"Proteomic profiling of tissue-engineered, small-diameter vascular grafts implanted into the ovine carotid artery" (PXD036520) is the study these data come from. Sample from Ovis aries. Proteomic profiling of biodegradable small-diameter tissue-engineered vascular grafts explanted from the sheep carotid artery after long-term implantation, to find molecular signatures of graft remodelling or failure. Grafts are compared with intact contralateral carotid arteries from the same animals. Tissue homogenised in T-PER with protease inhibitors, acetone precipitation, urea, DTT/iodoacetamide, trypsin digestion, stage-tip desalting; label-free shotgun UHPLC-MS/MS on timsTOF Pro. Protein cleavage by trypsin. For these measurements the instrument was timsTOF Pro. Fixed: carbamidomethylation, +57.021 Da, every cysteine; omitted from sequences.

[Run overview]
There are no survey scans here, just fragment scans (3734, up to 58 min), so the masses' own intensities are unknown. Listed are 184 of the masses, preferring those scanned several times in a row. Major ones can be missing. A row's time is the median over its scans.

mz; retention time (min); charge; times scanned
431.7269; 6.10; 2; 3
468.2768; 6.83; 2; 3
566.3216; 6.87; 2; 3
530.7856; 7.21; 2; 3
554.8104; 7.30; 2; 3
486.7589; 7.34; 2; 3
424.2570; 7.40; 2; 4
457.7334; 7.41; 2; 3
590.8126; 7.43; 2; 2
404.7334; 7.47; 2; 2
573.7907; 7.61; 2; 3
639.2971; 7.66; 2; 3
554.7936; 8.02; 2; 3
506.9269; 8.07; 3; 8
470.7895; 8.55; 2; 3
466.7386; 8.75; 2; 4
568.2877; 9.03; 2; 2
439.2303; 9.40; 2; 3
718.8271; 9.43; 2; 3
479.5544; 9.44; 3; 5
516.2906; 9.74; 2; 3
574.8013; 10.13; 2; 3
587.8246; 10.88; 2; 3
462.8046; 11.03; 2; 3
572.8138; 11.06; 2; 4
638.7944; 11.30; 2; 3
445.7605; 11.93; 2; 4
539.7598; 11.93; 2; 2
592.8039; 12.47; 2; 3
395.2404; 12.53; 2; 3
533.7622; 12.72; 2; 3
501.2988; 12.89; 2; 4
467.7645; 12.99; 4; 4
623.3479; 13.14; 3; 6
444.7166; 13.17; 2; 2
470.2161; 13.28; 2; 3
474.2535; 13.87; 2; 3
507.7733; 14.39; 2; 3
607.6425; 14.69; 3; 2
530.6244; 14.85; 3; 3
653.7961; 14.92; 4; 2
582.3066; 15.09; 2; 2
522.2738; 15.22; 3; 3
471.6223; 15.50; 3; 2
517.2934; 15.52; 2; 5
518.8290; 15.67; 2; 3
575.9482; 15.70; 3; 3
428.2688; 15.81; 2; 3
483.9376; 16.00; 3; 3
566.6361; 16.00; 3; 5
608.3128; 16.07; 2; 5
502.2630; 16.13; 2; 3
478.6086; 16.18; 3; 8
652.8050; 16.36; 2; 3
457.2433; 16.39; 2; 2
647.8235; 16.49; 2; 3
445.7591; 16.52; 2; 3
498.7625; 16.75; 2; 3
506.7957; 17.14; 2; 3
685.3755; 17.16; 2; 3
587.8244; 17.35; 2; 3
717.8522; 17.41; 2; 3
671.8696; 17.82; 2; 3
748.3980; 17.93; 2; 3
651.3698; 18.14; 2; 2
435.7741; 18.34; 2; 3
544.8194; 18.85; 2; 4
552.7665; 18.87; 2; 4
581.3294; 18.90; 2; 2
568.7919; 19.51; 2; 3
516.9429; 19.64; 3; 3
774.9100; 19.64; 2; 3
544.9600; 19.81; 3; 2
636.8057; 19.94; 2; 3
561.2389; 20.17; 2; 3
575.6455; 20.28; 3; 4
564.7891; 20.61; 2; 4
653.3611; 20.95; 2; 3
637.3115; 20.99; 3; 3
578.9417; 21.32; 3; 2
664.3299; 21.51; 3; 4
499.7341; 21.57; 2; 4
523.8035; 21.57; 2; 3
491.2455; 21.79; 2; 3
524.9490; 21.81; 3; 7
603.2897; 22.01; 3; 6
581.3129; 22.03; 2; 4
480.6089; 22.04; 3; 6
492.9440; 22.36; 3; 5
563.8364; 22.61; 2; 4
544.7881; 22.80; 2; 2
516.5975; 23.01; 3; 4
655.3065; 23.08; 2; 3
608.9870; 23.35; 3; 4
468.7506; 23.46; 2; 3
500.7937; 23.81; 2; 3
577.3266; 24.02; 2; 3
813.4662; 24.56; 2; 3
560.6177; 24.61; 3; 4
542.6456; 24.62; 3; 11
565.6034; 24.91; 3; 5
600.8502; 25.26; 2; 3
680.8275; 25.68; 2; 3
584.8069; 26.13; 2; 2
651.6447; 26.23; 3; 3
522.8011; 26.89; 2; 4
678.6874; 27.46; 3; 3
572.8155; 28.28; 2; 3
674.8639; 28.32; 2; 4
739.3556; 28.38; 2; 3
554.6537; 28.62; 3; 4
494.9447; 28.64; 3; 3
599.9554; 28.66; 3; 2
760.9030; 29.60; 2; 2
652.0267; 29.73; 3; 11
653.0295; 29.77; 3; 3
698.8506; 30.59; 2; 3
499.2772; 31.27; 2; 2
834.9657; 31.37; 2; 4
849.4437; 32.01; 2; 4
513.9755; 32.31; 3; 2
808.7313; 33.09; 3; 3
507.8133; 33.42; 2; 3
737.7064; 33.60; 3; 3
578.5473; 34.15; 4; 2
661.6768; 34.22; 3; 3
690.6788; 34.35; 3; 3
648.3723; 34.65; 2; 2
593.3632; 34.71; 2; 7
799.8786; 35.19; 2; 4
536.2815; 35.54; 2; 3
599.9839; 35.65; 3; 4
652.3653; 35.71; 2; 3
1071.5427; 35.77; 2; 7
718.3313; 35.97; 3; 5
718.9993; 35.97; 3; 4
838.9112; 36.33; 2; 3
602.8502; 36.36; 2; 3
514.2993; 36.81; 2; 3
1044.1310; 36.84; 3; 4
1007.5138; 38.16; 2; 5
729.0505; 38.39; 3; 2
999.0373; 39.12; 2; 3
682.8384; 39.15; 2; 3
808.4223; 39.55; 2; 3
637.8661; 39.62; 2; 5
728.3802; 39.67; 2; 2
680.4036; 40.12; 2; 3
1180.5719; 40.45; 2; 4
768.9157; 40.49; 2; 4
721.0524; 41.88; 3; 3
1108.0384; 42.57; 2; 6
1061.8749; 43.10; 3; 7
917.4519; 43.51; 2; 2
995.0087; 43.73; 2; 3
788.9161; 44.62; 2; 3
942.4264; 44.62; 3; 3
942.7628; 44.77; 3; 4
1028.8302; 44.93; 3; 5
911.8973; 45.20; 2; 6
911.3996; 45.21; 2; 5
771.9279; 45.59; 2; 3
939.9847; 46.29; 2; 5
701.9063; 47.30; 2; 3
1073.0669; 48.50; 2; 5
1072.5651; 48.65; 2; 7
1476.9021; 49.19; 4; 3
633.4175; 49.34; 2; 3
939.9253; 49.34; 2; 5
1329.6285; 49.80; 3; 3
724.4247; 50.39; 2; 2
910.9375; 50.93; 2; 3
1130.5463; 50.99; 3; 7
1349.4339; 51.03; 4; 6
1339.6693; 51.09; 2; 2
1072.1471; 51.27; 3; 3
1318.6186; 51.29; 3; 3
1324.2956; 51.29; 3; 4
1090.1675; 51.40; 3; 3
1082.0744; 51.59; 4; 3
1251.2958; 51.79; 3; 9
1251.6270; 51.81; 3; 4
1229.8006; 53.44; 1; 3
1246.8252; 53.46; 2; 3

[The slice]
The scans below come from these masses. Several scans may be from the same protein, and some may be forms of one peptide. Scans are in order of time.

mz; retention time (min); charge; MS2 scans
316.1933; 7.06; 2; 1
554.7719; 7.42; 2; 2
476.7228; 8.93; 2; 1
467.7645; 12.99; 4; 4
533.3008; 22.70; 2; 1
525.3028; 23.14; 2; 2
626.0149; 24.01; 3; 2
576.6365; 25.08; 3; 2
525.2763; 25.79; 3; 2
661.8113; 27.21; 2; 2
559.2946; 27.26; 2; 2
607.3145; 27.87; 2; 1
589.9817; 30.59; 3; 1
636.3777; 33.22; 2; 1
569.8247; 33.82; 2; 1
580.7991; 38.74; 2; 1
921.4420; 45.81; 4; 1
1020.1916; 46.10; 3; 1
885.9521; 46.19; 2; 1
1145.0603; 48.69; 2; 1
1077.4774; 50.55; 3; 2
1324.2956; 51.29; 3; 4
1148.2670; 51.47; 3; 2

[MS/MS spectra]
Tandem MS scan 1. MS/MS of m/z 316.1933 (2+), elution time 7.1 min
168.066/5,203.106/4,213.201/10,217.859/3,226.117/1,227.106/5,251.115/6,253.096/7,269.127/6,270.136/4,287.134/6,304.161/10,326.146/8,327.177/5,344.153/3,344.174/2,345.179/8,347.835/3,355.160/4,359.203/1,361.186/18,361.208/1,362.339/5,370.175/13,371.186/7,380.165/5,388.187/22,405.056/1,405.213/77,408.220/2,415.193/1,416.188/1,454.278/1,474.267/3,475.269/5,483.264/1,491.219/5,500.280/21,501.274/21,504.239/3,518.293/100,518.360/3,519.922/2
Top hit: unidentified

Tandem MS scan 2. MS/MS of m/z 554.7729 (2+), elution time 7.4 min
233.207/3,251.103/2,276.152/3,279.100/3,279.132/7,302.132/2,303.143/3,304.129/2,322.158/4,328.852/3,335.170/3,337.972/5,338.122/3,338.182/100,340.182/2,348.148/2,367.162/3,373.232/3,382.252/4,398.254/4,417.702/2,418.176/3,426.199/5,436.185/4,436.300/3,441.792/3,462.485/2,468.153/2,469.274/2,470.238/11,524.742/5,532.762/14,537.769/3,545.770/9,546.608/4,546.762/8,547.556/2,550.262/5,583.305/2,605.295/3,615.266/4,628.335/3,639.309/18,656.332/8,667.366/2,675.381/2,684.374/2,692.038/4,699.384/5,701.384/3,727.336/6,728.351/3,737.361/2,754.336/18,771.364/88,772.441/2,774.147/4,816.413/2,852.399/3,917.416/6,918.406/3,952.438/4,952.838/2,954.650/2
Top hit: RTPDSVDYR (very high, 99%)
Source protein: Cathepsin K (CTSK, A0AC11BD06)
Peak labels:
y2: 338.182
y5: 639.309
y6: 754.336
y7^2+: 426.199
y8: 952.438
b4: 470.238
b6: 656.332
b7: 771.364
y3-NH3: 436.185
parent-H2O^2+: 545.770
internal-DSV: 302.132

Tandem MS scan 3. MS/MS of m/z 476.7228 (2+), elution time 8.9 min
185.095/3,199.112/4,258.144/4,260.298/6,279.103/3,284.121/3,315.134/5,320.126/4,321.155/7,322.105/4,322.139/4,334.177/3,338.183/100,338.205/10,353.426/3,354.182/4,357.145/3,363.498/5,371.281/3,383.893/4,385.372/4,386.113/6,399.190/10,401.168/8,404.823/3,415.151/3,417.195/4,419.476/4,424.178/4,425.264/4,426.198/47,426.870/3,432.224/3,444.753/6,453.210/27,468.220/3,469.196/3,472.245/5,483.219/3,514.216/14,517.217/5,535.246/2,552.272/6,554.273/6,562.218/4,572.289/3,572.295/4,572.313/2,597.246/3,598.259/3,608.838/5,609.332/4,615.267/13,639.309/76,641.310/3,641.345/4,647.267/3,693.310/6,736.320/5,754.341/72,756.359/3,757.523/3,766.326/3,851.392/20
Compared with scan 2, this peptide measures about 156.10 Da lighter. Recurring here: scan 2's y2, y5, y6 and y7^2+. Shifted by that mass: scan 2's b7 to 615.267 (b6 here).
Top hit: TPDSVDYR (very high, 99%)
Source protein: Cathepsin K (CTSK, A0AC11BD06)
Peak labels:
y2: 338.183
y3: 453.210
y4: 552.272
y5: 639.309
y6: 754.341
y7: 851.392
y7^2+: 426.198
b2: 199.112
b4: 401.168
b6: 615.267
y2-NH3: 321.155
y4-NH3: 535.246
y6-H2O: 736.320
y7-H2O^2+: 417.195
b6-H2O: 597.246
internal-PDSV: 399.190
internal-PDSVD: 514.216

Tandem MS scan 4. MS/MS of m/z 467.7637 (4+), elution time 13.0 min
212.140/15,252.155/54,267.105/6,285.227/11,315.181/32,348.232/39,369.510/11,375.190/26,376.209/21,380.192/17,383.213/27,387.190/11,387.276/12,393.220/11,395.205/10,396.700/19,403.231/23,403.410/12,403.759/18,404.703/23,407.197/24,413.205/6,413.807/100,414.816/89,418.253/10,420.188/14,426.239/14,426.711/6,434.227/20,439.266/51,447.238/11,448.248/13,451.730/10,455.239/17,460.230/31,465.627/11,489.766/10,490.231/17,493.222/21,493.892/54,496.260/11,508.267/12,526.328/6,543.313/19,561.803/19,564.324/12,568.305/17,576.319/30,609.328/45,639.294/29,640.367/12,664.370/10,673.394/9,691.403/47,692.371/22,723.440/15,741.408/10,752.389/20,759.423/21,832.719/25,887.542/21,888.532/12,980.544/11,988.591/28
Top hit: unassigned

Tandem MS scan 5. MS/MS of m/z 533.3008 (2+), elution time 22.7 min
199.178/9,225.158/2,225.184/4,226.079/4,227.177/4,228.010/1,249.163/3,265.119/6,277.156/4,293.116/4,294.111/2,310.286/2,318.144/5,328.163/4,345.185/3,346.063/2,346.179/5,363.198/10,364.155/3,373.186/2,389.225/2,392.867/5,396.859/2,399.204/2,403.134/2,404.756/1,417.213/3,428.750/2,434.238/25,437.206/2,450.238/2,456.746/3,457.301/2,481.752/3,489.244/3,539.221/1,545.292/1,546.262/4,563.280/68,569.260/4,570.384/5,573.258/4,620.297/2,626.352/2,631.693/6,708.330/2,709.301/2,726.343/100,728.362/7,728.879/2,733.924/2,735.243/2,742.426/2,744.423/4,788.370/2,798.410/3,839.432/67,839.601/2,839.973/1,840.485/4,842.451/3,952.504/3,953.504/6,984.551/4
Top hit: LILHPESEK (moderate, 70%) or something unlisted (very low, 30%)
Source protein: Uncharacterized protein (NCR3LG1, A0AC11B0E8), if the peptide is right
Peak labels:
y6: 726.343
y7: 839.432
y8: 952.504
b2: 227.177
y6-H2O: 708.330
y6-NH3: 709.301
a2: 199.178

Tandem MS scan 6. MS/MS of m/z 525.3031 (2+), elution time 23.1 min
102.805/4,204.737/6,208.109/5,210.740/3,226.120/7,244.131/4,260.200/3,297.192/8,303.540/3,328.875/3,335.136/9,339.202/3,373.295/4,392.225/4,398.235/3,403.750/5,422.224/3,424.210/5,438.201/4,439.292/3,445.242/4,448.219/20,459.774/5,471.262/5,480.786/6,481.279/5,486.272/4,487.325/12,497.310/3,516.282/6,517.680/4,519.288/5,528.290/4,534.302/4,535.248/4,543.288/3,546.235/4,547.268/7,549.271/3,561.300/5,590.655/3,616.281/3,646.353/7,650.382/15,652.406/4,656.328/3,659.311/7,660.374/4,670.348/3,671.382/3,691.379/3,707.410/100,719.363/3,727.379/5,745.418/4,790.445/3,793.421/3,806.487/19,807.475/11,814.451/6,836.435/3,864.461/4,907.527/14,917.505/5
Top hit: AATVGYNILK (very high, 99%)
Source protein: Isoaspartyl peptidase/L-asparaginase (JEQ12_011131, A0A835ZXD8)
Peak labels:
y2: 260.200
y4: 487.325
y5: 650.382
y6: 707.410
y7: 806.487
y8: 907.527
b3: 244.131
y9-H2O^2+: 480.786
y9-NH3^2+: 481.279
b3-H2O: 226.120
b7-H2O: 659.311
internal-GYN: 335.136
internal-GYNI: 448.219

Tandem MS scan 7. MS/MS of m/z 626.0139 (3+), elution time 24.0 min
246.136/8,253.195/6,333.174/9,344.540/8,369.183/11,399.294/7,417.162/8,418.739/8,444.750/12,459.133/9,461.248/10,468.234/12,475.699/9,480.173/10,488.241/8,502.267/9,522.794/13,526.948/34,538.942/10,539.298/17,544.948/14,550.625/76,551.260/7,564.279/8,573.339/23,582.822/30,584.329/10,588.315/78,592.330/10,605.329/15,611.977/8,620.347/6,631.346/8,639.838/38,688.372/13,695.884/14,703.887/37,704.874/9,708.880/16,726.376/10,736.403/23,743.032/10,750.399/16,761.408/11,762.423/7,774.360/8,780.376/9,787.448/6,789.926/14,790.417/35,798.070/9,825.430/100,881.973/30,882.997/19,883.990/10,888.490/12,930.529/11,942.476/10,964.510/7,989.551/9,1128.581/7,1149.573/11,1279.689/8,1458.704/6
Top hit: ILAGDKNYITVDELRR (very high, 99%)
Source protein: Uncharacterized protein (JEQ12_018405, A0A6P7E9J3)
Peak labels:
y4: 573.339
y5: 688.372
y6: 787.448
y7: 888.490
y7^2+: 444.750
y9^2+: 582.822
y10^2+: 639.838
y11^2+: 703.887
y12^2+: 761.408
y13^2+: 789.926
y13^3+: 526.948
y14^2+: 825.430
y14^3+: 550.625
y15^2+: 881.973
y15^3+: 588.315
parent-NH3^3+: 620.347

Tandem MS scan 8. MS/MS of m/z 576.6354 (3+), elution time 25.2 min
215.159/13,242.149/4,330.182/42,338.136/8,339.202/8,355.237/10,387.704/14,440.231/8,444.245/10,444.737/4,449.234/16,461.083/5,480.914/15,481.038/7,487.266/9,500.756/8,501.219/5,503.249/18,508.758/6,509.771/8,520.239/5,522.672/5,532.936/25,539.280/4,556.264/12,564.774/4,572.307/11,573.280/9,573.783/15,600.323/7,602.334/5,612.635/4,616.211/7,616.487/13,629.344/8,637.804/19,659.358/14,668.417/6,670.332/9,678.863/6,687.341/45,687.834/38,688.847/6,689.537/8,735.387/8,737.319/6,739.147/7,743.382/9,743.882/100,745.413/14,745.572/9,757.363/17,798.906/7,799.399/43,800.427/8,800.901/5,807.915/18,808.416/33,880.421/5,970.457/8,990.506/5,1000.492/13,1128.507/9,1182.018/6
Top hit: IQLVEEELDRAQER (very high, 99%)
Source protein: Tropomyosin alpha-4 chain (JEQ12_016129, A0A6P7E2M7)
Peak labels:
y4: 503.249
y5: 659.358
y5^2+: 330.182
y6^2+: 387.704
y7^2+: 444.245
y8^2+: 508.758
y9^2+: 573.280
y10^2+: 637.804
y11^2+: 687.341
y12^2+: 743.882
y13^2+: 807.915
b2: 242.149
b3: 355.237
y6-NH3: 757.363
y9-NH3: 1128.507
y9-NH3^2+: 564.774
y13-H2O^2+: 798.906
y13-NH3^2+: 799.399
internal-EEEL: 501.219
y13^2+ iso1: 808.416

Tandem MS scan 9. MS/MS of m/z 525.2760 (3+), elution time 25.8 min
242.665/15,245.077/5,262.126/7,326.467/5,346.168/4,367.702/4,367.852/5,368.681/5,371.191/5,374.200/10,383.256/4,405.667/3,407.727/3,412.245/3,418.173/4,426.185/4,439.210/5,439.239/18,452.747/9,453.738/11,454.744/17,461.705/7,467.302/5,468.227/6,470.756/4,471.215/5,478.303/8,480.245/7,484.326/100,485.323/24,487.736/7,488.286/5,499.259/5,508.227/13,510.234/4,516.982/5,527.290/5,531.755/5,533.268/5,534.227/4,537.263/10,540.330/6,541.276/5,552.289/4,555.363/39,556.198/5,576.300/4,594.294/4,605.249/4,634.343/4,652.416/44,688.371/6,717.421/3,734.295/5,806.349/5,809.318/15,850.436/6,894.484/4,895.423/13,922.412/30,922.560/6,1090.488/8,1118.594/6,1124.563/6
Top hit: no reliable match

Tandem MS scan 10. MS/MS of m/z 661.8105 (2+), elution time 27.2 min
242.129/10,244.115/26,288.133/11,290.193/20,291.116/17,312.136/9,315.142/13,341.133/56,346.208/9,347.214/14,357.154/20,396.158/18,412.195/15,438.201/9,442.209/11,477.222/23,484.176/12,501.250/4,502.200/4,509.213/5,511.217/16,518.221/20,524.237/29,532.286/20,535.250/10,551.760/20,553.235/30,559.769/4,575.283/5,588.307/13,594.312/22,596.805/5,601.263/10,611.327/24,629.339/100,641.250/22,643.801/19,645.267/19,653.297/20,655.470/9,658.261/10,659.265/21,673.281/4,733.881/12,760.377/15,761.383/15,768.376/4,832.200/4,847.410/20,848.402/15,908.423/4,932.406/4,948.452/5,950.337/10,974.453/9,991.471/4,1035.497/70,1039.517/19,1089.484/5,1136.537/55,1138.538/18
Top hit: WTSTSMPWGAAK (very high, 99%)
Source protein: Isoaspartyl peptidase/L-asparaginase (JEQ12_011131, A0A835ZXD8)
Peak labels:
y4: 346.208
y5: 532.286
y6: 629.339
y7: 760.377
y8: 847.410
y9: 948.452
y10: 1035.497
y11: 1136.537
b2: 288.133
y11-H2O^2+: 559.769
b3-H2O: 357.154
parent-NH3^2+: 653.297
internal-WGA: 315.142
internal-PWGA: 412.195

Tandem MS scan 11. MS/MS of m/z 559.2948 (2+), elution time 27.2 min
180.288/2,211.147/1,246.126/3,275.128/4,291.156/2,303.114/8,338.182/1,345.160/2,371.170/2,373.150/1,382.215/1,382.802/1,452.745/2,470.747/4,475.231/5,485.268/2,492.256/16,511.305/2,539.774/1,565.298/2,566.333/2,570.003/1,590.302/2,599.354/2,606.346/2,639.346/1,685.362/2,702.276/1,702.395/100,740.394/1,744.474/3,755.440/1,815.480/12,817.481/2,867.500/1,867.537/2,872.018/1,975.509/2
Top hit: AACLPLPGYR (very high, 99%)
Source protein: Uncharacterized protein (JEQ12_002032, A0A6P3TK65)
Peak labels:
y2: 338.182
y4: 492.256
y6: 702.395
y7: 815.480
y8: 975.509
b3: 303.114
y4-NH3: 475.231
y6-NH3: 685.362
internal-ACL: 345.160

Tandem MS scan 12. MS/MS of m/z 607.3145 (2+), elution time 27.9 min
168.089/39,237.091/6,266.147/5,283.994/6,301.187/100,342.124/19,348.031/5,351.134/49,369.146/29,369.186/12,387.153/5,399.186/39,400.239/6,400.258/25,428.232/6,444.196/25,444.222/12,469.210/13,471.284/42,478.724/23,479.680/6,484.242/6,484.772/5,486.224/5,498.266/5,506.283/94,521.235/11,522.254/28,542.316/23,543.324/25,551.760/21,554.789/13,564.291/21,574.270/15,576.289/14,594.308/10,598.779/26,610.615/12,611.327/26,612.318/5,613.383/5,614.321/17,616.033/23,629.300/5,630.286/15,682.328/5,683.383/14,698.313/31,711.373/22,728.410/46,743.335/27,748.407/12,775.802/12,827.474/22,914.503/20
Top hit: DSPSVWAAVPGK (very high, 99%)
Source protein: Uncharacterized protein (PFN1, A0AC11CUQ5)
Peak labels:
y3: 301.187
y4: 400.258
y5: 471.284
y7: 728.410
y8: 827.474
y9: 914.503
y10^2+: 506.283
b4: 387.153
b5: 486.224
b7: 743.335
y7-NH3: 711.373
b4-H2O: 369.146
internal-VWAA: 428.232
internal-SVWA: 444.222
internal-PSVWAA: 612.318

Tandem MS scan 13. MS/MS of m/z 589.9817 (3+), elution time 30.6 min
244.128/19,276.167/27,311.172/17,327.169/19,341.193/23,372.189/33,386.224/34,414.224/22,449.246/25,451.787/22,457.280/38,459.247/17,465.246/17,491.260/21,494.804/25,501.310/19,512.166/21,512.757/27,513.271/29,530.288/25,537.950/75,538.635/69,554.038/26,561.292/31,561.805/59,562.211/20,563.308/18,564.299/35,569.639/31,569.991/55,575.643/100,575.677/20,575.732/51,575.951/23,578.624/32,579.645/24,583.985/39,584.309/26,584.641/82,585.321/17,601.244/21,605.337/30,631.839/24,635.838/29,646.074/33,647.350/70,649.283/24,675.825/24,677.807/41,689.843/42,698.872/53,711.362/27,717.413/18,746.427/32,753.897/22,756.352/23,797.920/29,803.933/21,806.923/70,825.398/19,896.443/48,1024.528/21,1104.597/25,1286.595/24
Top hit: EIKLEMKPPDIPDSR (low, 45%) or something unlisted (low, 55%)
Source protein: Coiled-coil domain-containing protein 141 (JEQ12_009473, A0A836ALZ7), if the peptide is right
Peak labels:
y8: 896.443
y9: 1024.528
b13^2+: 753.897
parent-H2O^3+: 583.985
parent-NH3^3+: 584.309

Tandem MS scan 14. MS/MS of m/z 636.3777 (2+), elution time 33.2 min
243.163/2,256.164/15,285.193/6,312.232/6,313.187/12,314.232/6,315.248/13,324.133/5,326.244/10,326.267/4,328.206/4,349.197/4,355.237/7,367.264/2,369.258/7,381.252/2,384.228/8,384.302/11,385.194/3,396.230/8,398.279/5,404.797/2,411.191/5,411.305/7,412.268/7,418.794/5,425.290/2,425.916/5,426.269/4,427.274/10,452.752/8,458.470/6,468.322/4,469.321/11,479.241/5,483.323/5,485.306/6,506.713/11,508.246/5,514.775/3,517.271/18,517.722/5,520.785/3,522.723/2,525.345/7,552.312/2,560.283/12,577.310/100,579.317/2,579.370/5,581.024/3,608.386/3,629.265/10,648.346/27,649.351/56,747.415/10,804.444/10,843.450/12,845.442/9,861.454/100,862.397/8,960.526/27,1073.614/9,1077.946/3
Top hit: VVLVGGVAPASFR (very high, 99%)
Source protein: PH domain-containing protein (JEQ12_011182, A0A6P7D8V5)
Peak labels:
y5: 577.310
y6: 648.346
y7: 747.415
y8: 804.444
y9: 861.454
y10: 960.526
y11: 1073.614
b3: 312.232
b5: 468.322
b6: 525.345
y5-NH3: 560.283
y9-H2O: 843.450
internal-VGGV: 313.187

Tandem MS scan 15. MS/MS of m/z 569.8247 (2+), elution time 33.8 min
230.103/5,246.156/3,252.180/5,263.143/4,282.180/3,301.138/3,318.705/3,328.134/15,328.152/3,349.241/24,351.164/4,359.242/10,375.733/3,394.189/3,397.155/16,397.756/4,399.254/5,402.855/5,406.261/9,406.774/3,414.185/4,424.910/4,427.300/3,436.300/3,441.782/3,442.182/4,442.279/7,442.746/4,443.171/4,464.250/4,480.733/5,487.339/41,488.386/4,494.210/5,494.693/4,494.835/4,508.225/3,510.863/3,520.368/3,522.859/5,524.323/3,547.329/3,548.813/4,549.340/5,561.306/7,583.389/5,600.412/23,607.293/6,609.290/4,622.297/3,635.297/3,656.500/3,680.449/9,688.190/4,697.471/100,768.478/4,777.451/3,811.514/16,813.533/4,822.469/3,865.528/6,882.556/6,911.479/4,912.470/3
Top hit: SWPVPRVAAR (low, 40%) or something unlisted (low, 60%)
Source protein: Transmembrane channel like 7 (TMC7, A0AC11CMI2), if the peptide is right
Peak labels:
y2: 246.156
y7: 768.478
y8: 865.528
b7: 822.469
parent-NH3^2+: 561.306

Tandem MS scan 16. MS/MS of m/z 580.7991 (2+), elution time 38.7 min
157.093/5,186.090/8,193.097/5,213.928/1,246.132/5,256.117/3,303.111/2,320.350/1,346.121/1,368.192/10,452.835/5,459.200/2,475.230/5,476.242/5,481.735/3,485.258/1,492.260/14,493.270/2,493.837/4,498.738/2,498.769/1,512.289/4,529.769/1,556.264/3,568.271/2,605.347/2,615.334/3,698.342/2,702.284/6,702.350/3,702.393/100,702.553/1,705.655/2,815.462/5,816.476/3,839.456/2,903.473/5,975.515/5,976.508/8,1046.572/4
Against scan 11, the neutral mass is about 43.01 Da heavier. The peaks in common include that scan's y4, y6, y7 and y8. Shifted by that mass: scan 11's b3 to 346.121.
Top hit: [Carbamyl]-AACLPLPGYR (moderate, 80%) or something unlisted (very low, 20%)
Source protein: Uncharacterized protein (JEQ12_002032, A0A6P3TK65), if the peptide is right
Peak labels:
y4: 492.260
y5: 605.347
y6: 702.393
y7: 815.462
y8: 975.515
y9: 1046.572
b2: 186.090
b3: 346.121
b4: 459.200
b5: 556.264
y4-NH3: 475.230

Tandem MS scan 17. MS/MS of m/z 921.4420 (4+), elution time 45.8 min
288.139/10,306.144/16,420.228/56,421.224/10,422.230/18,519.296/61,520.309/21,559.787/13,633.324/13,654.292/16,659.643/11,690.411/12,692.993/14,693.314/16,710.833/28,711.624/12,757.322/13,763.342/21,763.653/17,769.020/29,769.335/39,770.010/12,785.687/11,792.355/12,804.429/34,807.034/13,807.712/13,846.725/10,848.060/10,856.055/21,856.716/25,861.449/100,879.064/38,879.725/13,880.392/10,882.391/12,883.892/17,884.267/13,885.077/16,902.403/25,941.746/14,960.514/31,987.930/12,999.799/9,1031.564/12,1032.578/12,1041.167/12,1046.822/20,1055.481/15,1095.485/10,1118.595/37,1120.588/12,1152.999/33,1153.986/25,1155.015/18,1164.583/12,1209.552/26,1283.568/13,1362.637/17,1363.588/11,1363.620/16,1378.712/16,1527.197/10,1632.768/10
Top hit: ALENDPDCRHVIPMDPNTNDLFSAVGDGIVLCK (high, 90%)
Source protein: Uncharacterized protein (JEQ12_002032, A0A6P3TK65)
Peak labels:
y3: 420.228
y4: 519.296
y7: 804.429
y8: 861.449
y9: 960.514
y10: 1031.564
y11: 1118.595
y11^2+: 559.787
y12^2+: 633.324
b11^2+: 654.292
b12^2+: 710.833
b15^2+: 882.391
b17^2+: 987.930
b19^2+: 1095.485
b20^2+: 1152.999
b21^2+: 1209.552
b29^3+: 1055.481
y8-H2O^2+: 422.230
internal-FSA: 306.144

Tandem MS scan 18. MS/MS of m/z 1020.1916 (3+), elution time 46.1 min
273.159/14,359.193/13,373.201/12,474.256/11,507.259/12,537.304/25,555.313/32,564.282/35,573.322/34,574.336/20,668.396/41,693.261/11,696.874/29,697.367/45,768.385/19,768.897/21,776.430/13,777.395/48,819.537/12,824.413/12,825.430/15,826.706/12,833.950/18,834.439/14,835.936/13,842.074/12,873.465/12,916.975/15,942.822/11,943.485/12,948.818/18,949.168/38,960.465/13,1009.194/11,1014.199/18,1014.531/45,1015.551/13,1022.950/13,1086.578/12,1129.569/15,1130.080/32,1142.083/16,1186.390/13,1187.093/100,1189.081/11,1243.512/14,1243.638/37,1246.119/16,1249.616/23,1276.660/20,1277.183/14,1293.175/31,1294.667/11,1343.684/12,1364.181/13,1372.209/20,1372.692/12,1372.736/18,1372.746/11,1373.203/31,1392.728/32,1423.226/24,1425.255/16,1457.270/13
Top hit: TLTGTVIDSGDGVTHVIPVAEGYVIGSCIK (high, 90%)
Source protein: Uncharacterized protein (JEQ12_009660, A0A6P3YG29)
Peak labels:
y4: 507.259
y5: 564.282
y7: 776.430
y13: 1392.728
y13^2+: 696.874
y22^2+: 1129.569
y23^2+: 1187.093
y24^2+: 1243.638
y25^2+: 1293.175
y26^2+: 1343.684
y27^2+: 1372.209
y28^3+: 948.818
b4: 373.201
b5: 474.256
b6: 573.322
b16^2+: 777.395
b17^2+: 833.950
b23^2+: 1142.083
b26^2+: 1276.660
b6-H2O: 555.313
b7-H2O: 668.396
b16-H2O^2+: 768.385
b18-H2O^2+: 873.465
parent-H2O^3+: 1014.199
parent-NH3^3+: 1014.531
internal-TGTV: 359.193
y22^2+ iso1: 1130.080

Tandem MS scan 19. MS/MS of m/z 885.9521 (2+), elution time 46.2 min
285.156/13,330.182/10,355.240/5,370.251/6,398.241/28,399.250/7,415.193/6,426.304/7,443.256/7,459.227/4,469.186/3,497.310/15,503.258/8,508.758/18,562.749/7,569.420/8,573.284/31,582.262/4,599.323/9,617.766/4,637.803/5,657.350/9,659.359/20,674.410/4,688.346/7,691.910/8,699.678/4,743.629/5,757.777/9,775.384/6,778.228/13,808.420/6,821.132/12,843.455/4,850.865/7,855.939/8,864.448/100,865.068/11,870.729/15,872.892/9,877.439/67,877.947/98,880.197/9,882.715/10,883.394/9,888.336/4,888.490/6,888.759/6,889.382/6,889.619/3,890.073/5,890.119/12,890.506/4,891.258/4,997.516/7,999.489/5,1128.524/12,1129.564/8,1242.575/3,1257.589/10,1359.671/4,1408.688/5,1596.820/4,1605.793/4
Relative to scan 8, this peptide measures about 43.01 Da heavier. The peaks in common include that scan's y4, y5, y8^2+, y9^2+ and y10^2+. Moved by the same mass: scan 8's b2 to 285.156, b3 to 398.241.
Top hit: [Carbamyl]-IQLVEEELDRAQER (high, 90%)
Source protein: Tropomyosin alpha-4 chain (JEQ12_016129, A0A6P7E2M7)
Peak labels:
y4: 503.258
y5: 659.359
y8^2+: 508.758
y9^2+: 573.284
y10^2+: 637.803
b2: 285.156
b3: 398.241
b4: 497.310
b8: 997.516
y3-NH3: 415.193
y8-NH3: 999.489
y9-NH3: 1128.524
y10-NH3: 1257.589
y13-H2O: 1596.820
a3: 370.251
parent-NH3^2+: 877.439
parent-NH3^2+ iso1: 877.947

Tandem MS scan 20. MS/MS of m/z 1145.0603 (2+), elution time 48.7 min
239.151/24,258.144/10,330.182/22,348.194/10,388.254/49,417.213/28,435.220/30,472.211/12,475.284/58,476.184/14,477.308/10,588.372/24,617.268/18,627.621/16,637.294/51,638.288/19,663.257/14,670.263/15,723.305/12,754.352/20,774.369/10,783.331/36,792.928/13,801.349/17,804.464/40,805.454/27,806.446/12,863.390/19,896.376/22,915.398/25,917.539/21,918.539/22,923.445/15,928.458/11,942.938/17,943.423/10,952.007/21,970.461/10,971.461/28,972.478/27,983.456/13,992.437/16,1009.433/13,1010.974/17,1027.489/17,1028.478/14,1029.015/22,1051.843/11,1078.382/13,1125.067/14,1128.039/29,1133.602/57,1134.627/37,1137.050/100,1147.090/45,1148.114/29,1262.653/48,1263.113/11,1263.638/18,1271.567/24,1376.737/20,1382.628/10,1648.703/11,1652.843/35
Top hit: FSISSDYNLEDTLSELSIQK (very high, 99%)
Source protein: Uncharacterized protein (LOC101111083, A0AC11BDC5)
Peak labels:
y3: 388.254
y4: 475.284
y5: 588.372
y8: 917.539
y10: 1133.602
y11: 1262.653
y14: 1652.843
y17^2+: 971.461
b3: 348.194
b4: 435.220
b6: 637.294
b9: 1027.489
b11: 1271.567
y2-NH3: 258.144
b3-H2O: 330.182
b4-H2O: 417.213
b8-H2O: 896.376
y8 iso1: 918.539

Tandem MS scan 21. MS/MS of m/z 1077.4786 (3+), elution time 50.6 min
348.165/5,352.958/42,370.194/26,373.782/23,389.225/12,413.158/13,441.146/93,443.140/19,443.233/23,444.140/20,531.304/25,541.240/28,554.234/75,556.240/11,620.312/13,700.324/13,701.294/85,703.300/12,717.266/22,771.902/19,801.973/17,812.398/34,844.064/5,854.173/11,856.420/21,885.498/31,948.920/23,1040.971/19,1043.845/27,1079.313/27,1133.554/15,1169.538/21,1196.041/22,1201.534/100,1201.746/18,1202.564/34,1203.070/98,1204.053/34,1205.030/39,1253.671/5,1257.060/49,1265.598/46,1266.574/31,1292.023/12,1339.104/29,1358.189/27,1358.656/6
Top hit: unknown

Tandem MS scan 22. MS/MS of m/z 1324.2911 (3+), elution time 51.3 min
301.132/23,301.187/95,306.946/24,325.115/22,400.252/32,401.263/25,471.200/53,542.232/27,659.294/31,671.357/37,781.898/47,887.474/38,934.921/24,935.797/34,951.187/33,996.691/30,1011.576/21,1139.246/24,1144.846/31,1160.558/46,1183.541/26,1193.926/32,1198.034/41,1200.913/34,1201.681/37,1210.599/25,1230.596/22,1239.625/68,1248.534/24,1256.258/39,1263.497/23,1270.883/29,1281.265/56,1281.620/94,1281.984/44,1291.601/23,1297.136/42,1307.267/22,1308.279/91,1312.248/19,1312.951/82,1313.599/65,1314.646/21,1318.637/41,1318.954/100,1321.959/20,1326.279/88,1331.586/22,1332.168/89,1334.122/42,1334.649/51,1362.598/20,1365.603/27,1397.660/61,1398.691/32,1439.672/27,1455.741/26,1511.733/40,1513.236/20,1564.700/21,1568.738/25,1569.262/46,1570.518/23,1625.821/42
Top hit: [Carbamyl]-AGW[Oxidation]NAYIDNLMADGTCQDAAIVGYKDSPSVWAAVPGK (very low, 15%) or [Carbamyl]-AGWNAYIDNLM[Oxidation]ADGTCQDAAIVGYKDSPSVWAAVPGK (very low, 10%) or something unlisted (moderate, 75%)
The site of the modification is ambiguous.
Source protein: Uncharacterized protein (PFN1, A0AC11CUQ5), if the peptide is right
Peak labels for the leading candidate:
y3: 301.187
y4: 400.252
y10: 1011.576
y13^2+: 671.357
y17^2+: 887.474
y23^2+: 1210.599
y26^2+: 1332.168
y27^2+: 1397.660
y30^2+: 1568.738
y24-NH3^2+: 1230.596
b12-NH3: 1362.598

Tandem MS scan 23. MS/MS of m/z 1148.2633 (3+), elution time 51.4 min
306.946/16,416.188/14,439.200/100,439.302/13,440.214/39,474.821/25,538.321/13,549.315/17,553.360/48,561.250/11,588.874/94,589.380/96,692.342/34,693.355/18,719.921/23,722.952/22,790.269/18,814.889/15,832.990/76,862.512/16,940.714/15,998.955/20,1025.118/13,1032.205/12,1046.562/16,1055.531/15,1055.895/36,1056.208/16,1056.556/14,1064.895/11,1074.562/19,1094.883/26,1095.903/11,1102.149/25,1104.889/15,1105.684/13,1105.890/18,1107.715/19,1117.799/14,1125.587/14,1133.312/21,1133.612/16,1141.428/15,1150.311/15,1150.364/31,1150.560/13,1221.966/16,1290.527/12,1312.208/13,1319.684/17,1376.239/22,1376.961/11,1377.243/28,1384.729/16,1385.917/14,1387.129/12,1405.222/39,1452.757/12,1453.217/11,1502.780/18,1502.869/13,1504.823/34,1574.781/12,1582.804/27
Top hit: KAVRLPIVDIAPYDIGGPDQEFGADIGPVCFL (high, 90%)
Source protein: Collagen type III alpha 1 chain (COL3A1, A0AC11BLP1)
Peak labels:
y3: 439.200
y6: 692.342
b8^2+: 439.302
b10^2+: 553.360
b11^2+: 588.874
b15^2+: 832.990
b25^2+: 1319.684
b26^2+: 1376.239
b29^2+: 1502.780
b30^2+: 1582.804
internal-PIVDI: 538.321
b11^2+ iso1: 589.380

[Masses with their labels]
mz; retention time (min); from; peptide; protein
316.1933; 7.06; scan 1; not assigned; -
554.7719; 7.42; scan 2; RTPDSVDYR; CTSK
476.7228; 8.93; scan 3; TPDSVDYR; CTSK
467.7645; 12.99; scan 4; not assigned; -
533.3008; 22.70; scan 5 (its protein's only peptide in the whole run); LILHPESEK (uncertain); NCR3LG1, if the peptide is right (rests on one peptide)
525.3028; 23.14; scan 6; AATVGYNILK; Isoaspartyl peptidase/L-asparaginase (A0A835ZXD8)
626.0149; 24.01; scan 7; ILAGDKNYITVDELRR; Uncharacterized protein (A0A6P7E9J3)
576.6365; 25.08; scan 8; IQLVEEELDRAQER; Tropomyosin alpha-4 chain (A0A6P7E2M7)
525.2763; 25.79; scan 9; not assigned; -
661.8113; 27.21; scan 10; WTSTSMPWGAAK; Isoaspartyl peptidase/L-asparaginase (A0A835ZXD8)
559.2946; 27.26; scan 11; AACLPLPGYR; Uncharacterized protein (A0A6P3TK65)
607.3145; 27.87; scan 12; DSPSVWAAVPGK; PFN1
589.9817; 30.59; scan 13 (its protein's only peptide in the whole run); EIKLEMKPPDIPDSR (only a guess); Coiled-coil domain-containing protein 141 (A0A836ALZ7), if the peptide is right (rests on one peptide)
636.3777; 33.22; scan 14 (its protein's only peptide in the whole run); VVLVGGVAPASFR; PH domain-containing protein (A0A6P7D8V5) (rests on one peptide)
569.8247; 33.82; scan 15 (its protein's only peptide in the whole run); SWPVPRVAAR (only a guess); TMC7, if the peptide is right (rests on one peptide)
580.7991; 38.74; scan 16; [Carbamyl]-AACLPLPGYR (uncertain); Uncharacterized protein (A0A6P3TK65), if the peptide is right
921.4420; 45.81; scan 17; ALENDPDCRHVIPMDPNTNDLFSAVGDGIVLCK; Uncharacterized protein (A0A6P3TK65)
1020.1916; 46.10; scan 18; TLTGTVIDSGDGVTHVIPVAEGYVIGSCIK; Uncharacterized protein (A0A6P3YG29)
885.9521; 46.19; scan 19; [Carbamyl]-IQLVEEELDRAQER; Tropomyosin alpha-4 chain (A0A6P7E2M7)
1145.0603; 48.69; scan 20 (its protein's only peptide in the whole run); FSISSDYNLEDTLSELSIQK; Uncharacterized protein (A0AC11BDC5) (rests on one peptide)
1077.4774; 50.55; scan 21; not assigned; -
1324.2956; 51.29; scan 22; [Carbamyl]-AGW[Oxidation]NAYIDNLMADGTCQDAAIVGYKDSPSVWAAVPGK (only a guess); PFN1, if the peptide is right
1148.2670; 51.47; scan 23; KAVRLPIVDIAPYDIGGPDQEFGADIGPVCFL; COL3A1

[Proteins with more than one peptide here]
- Scans 2 and 3: 2 peptides of Cathepsin K (CTSK, A0AC11BD06). These scans cover residues 115-123 of its 330 residues.
- Scans 6 and 10: 2 peptides of Isoaspartyl peptidase/L-asparaginase (JEQ12_011131, A0A835ZXD8). These scans cover residues 31-40 and 279-290 of its 309 residues.
- Scans 11 and 17: 2 peptides of Uncharacterized protein (JEQ12_002032, A0A6P3TK65). These scans cover residues 40-49 and 133-165 of its 627 residues. Scan 16 may belong here too.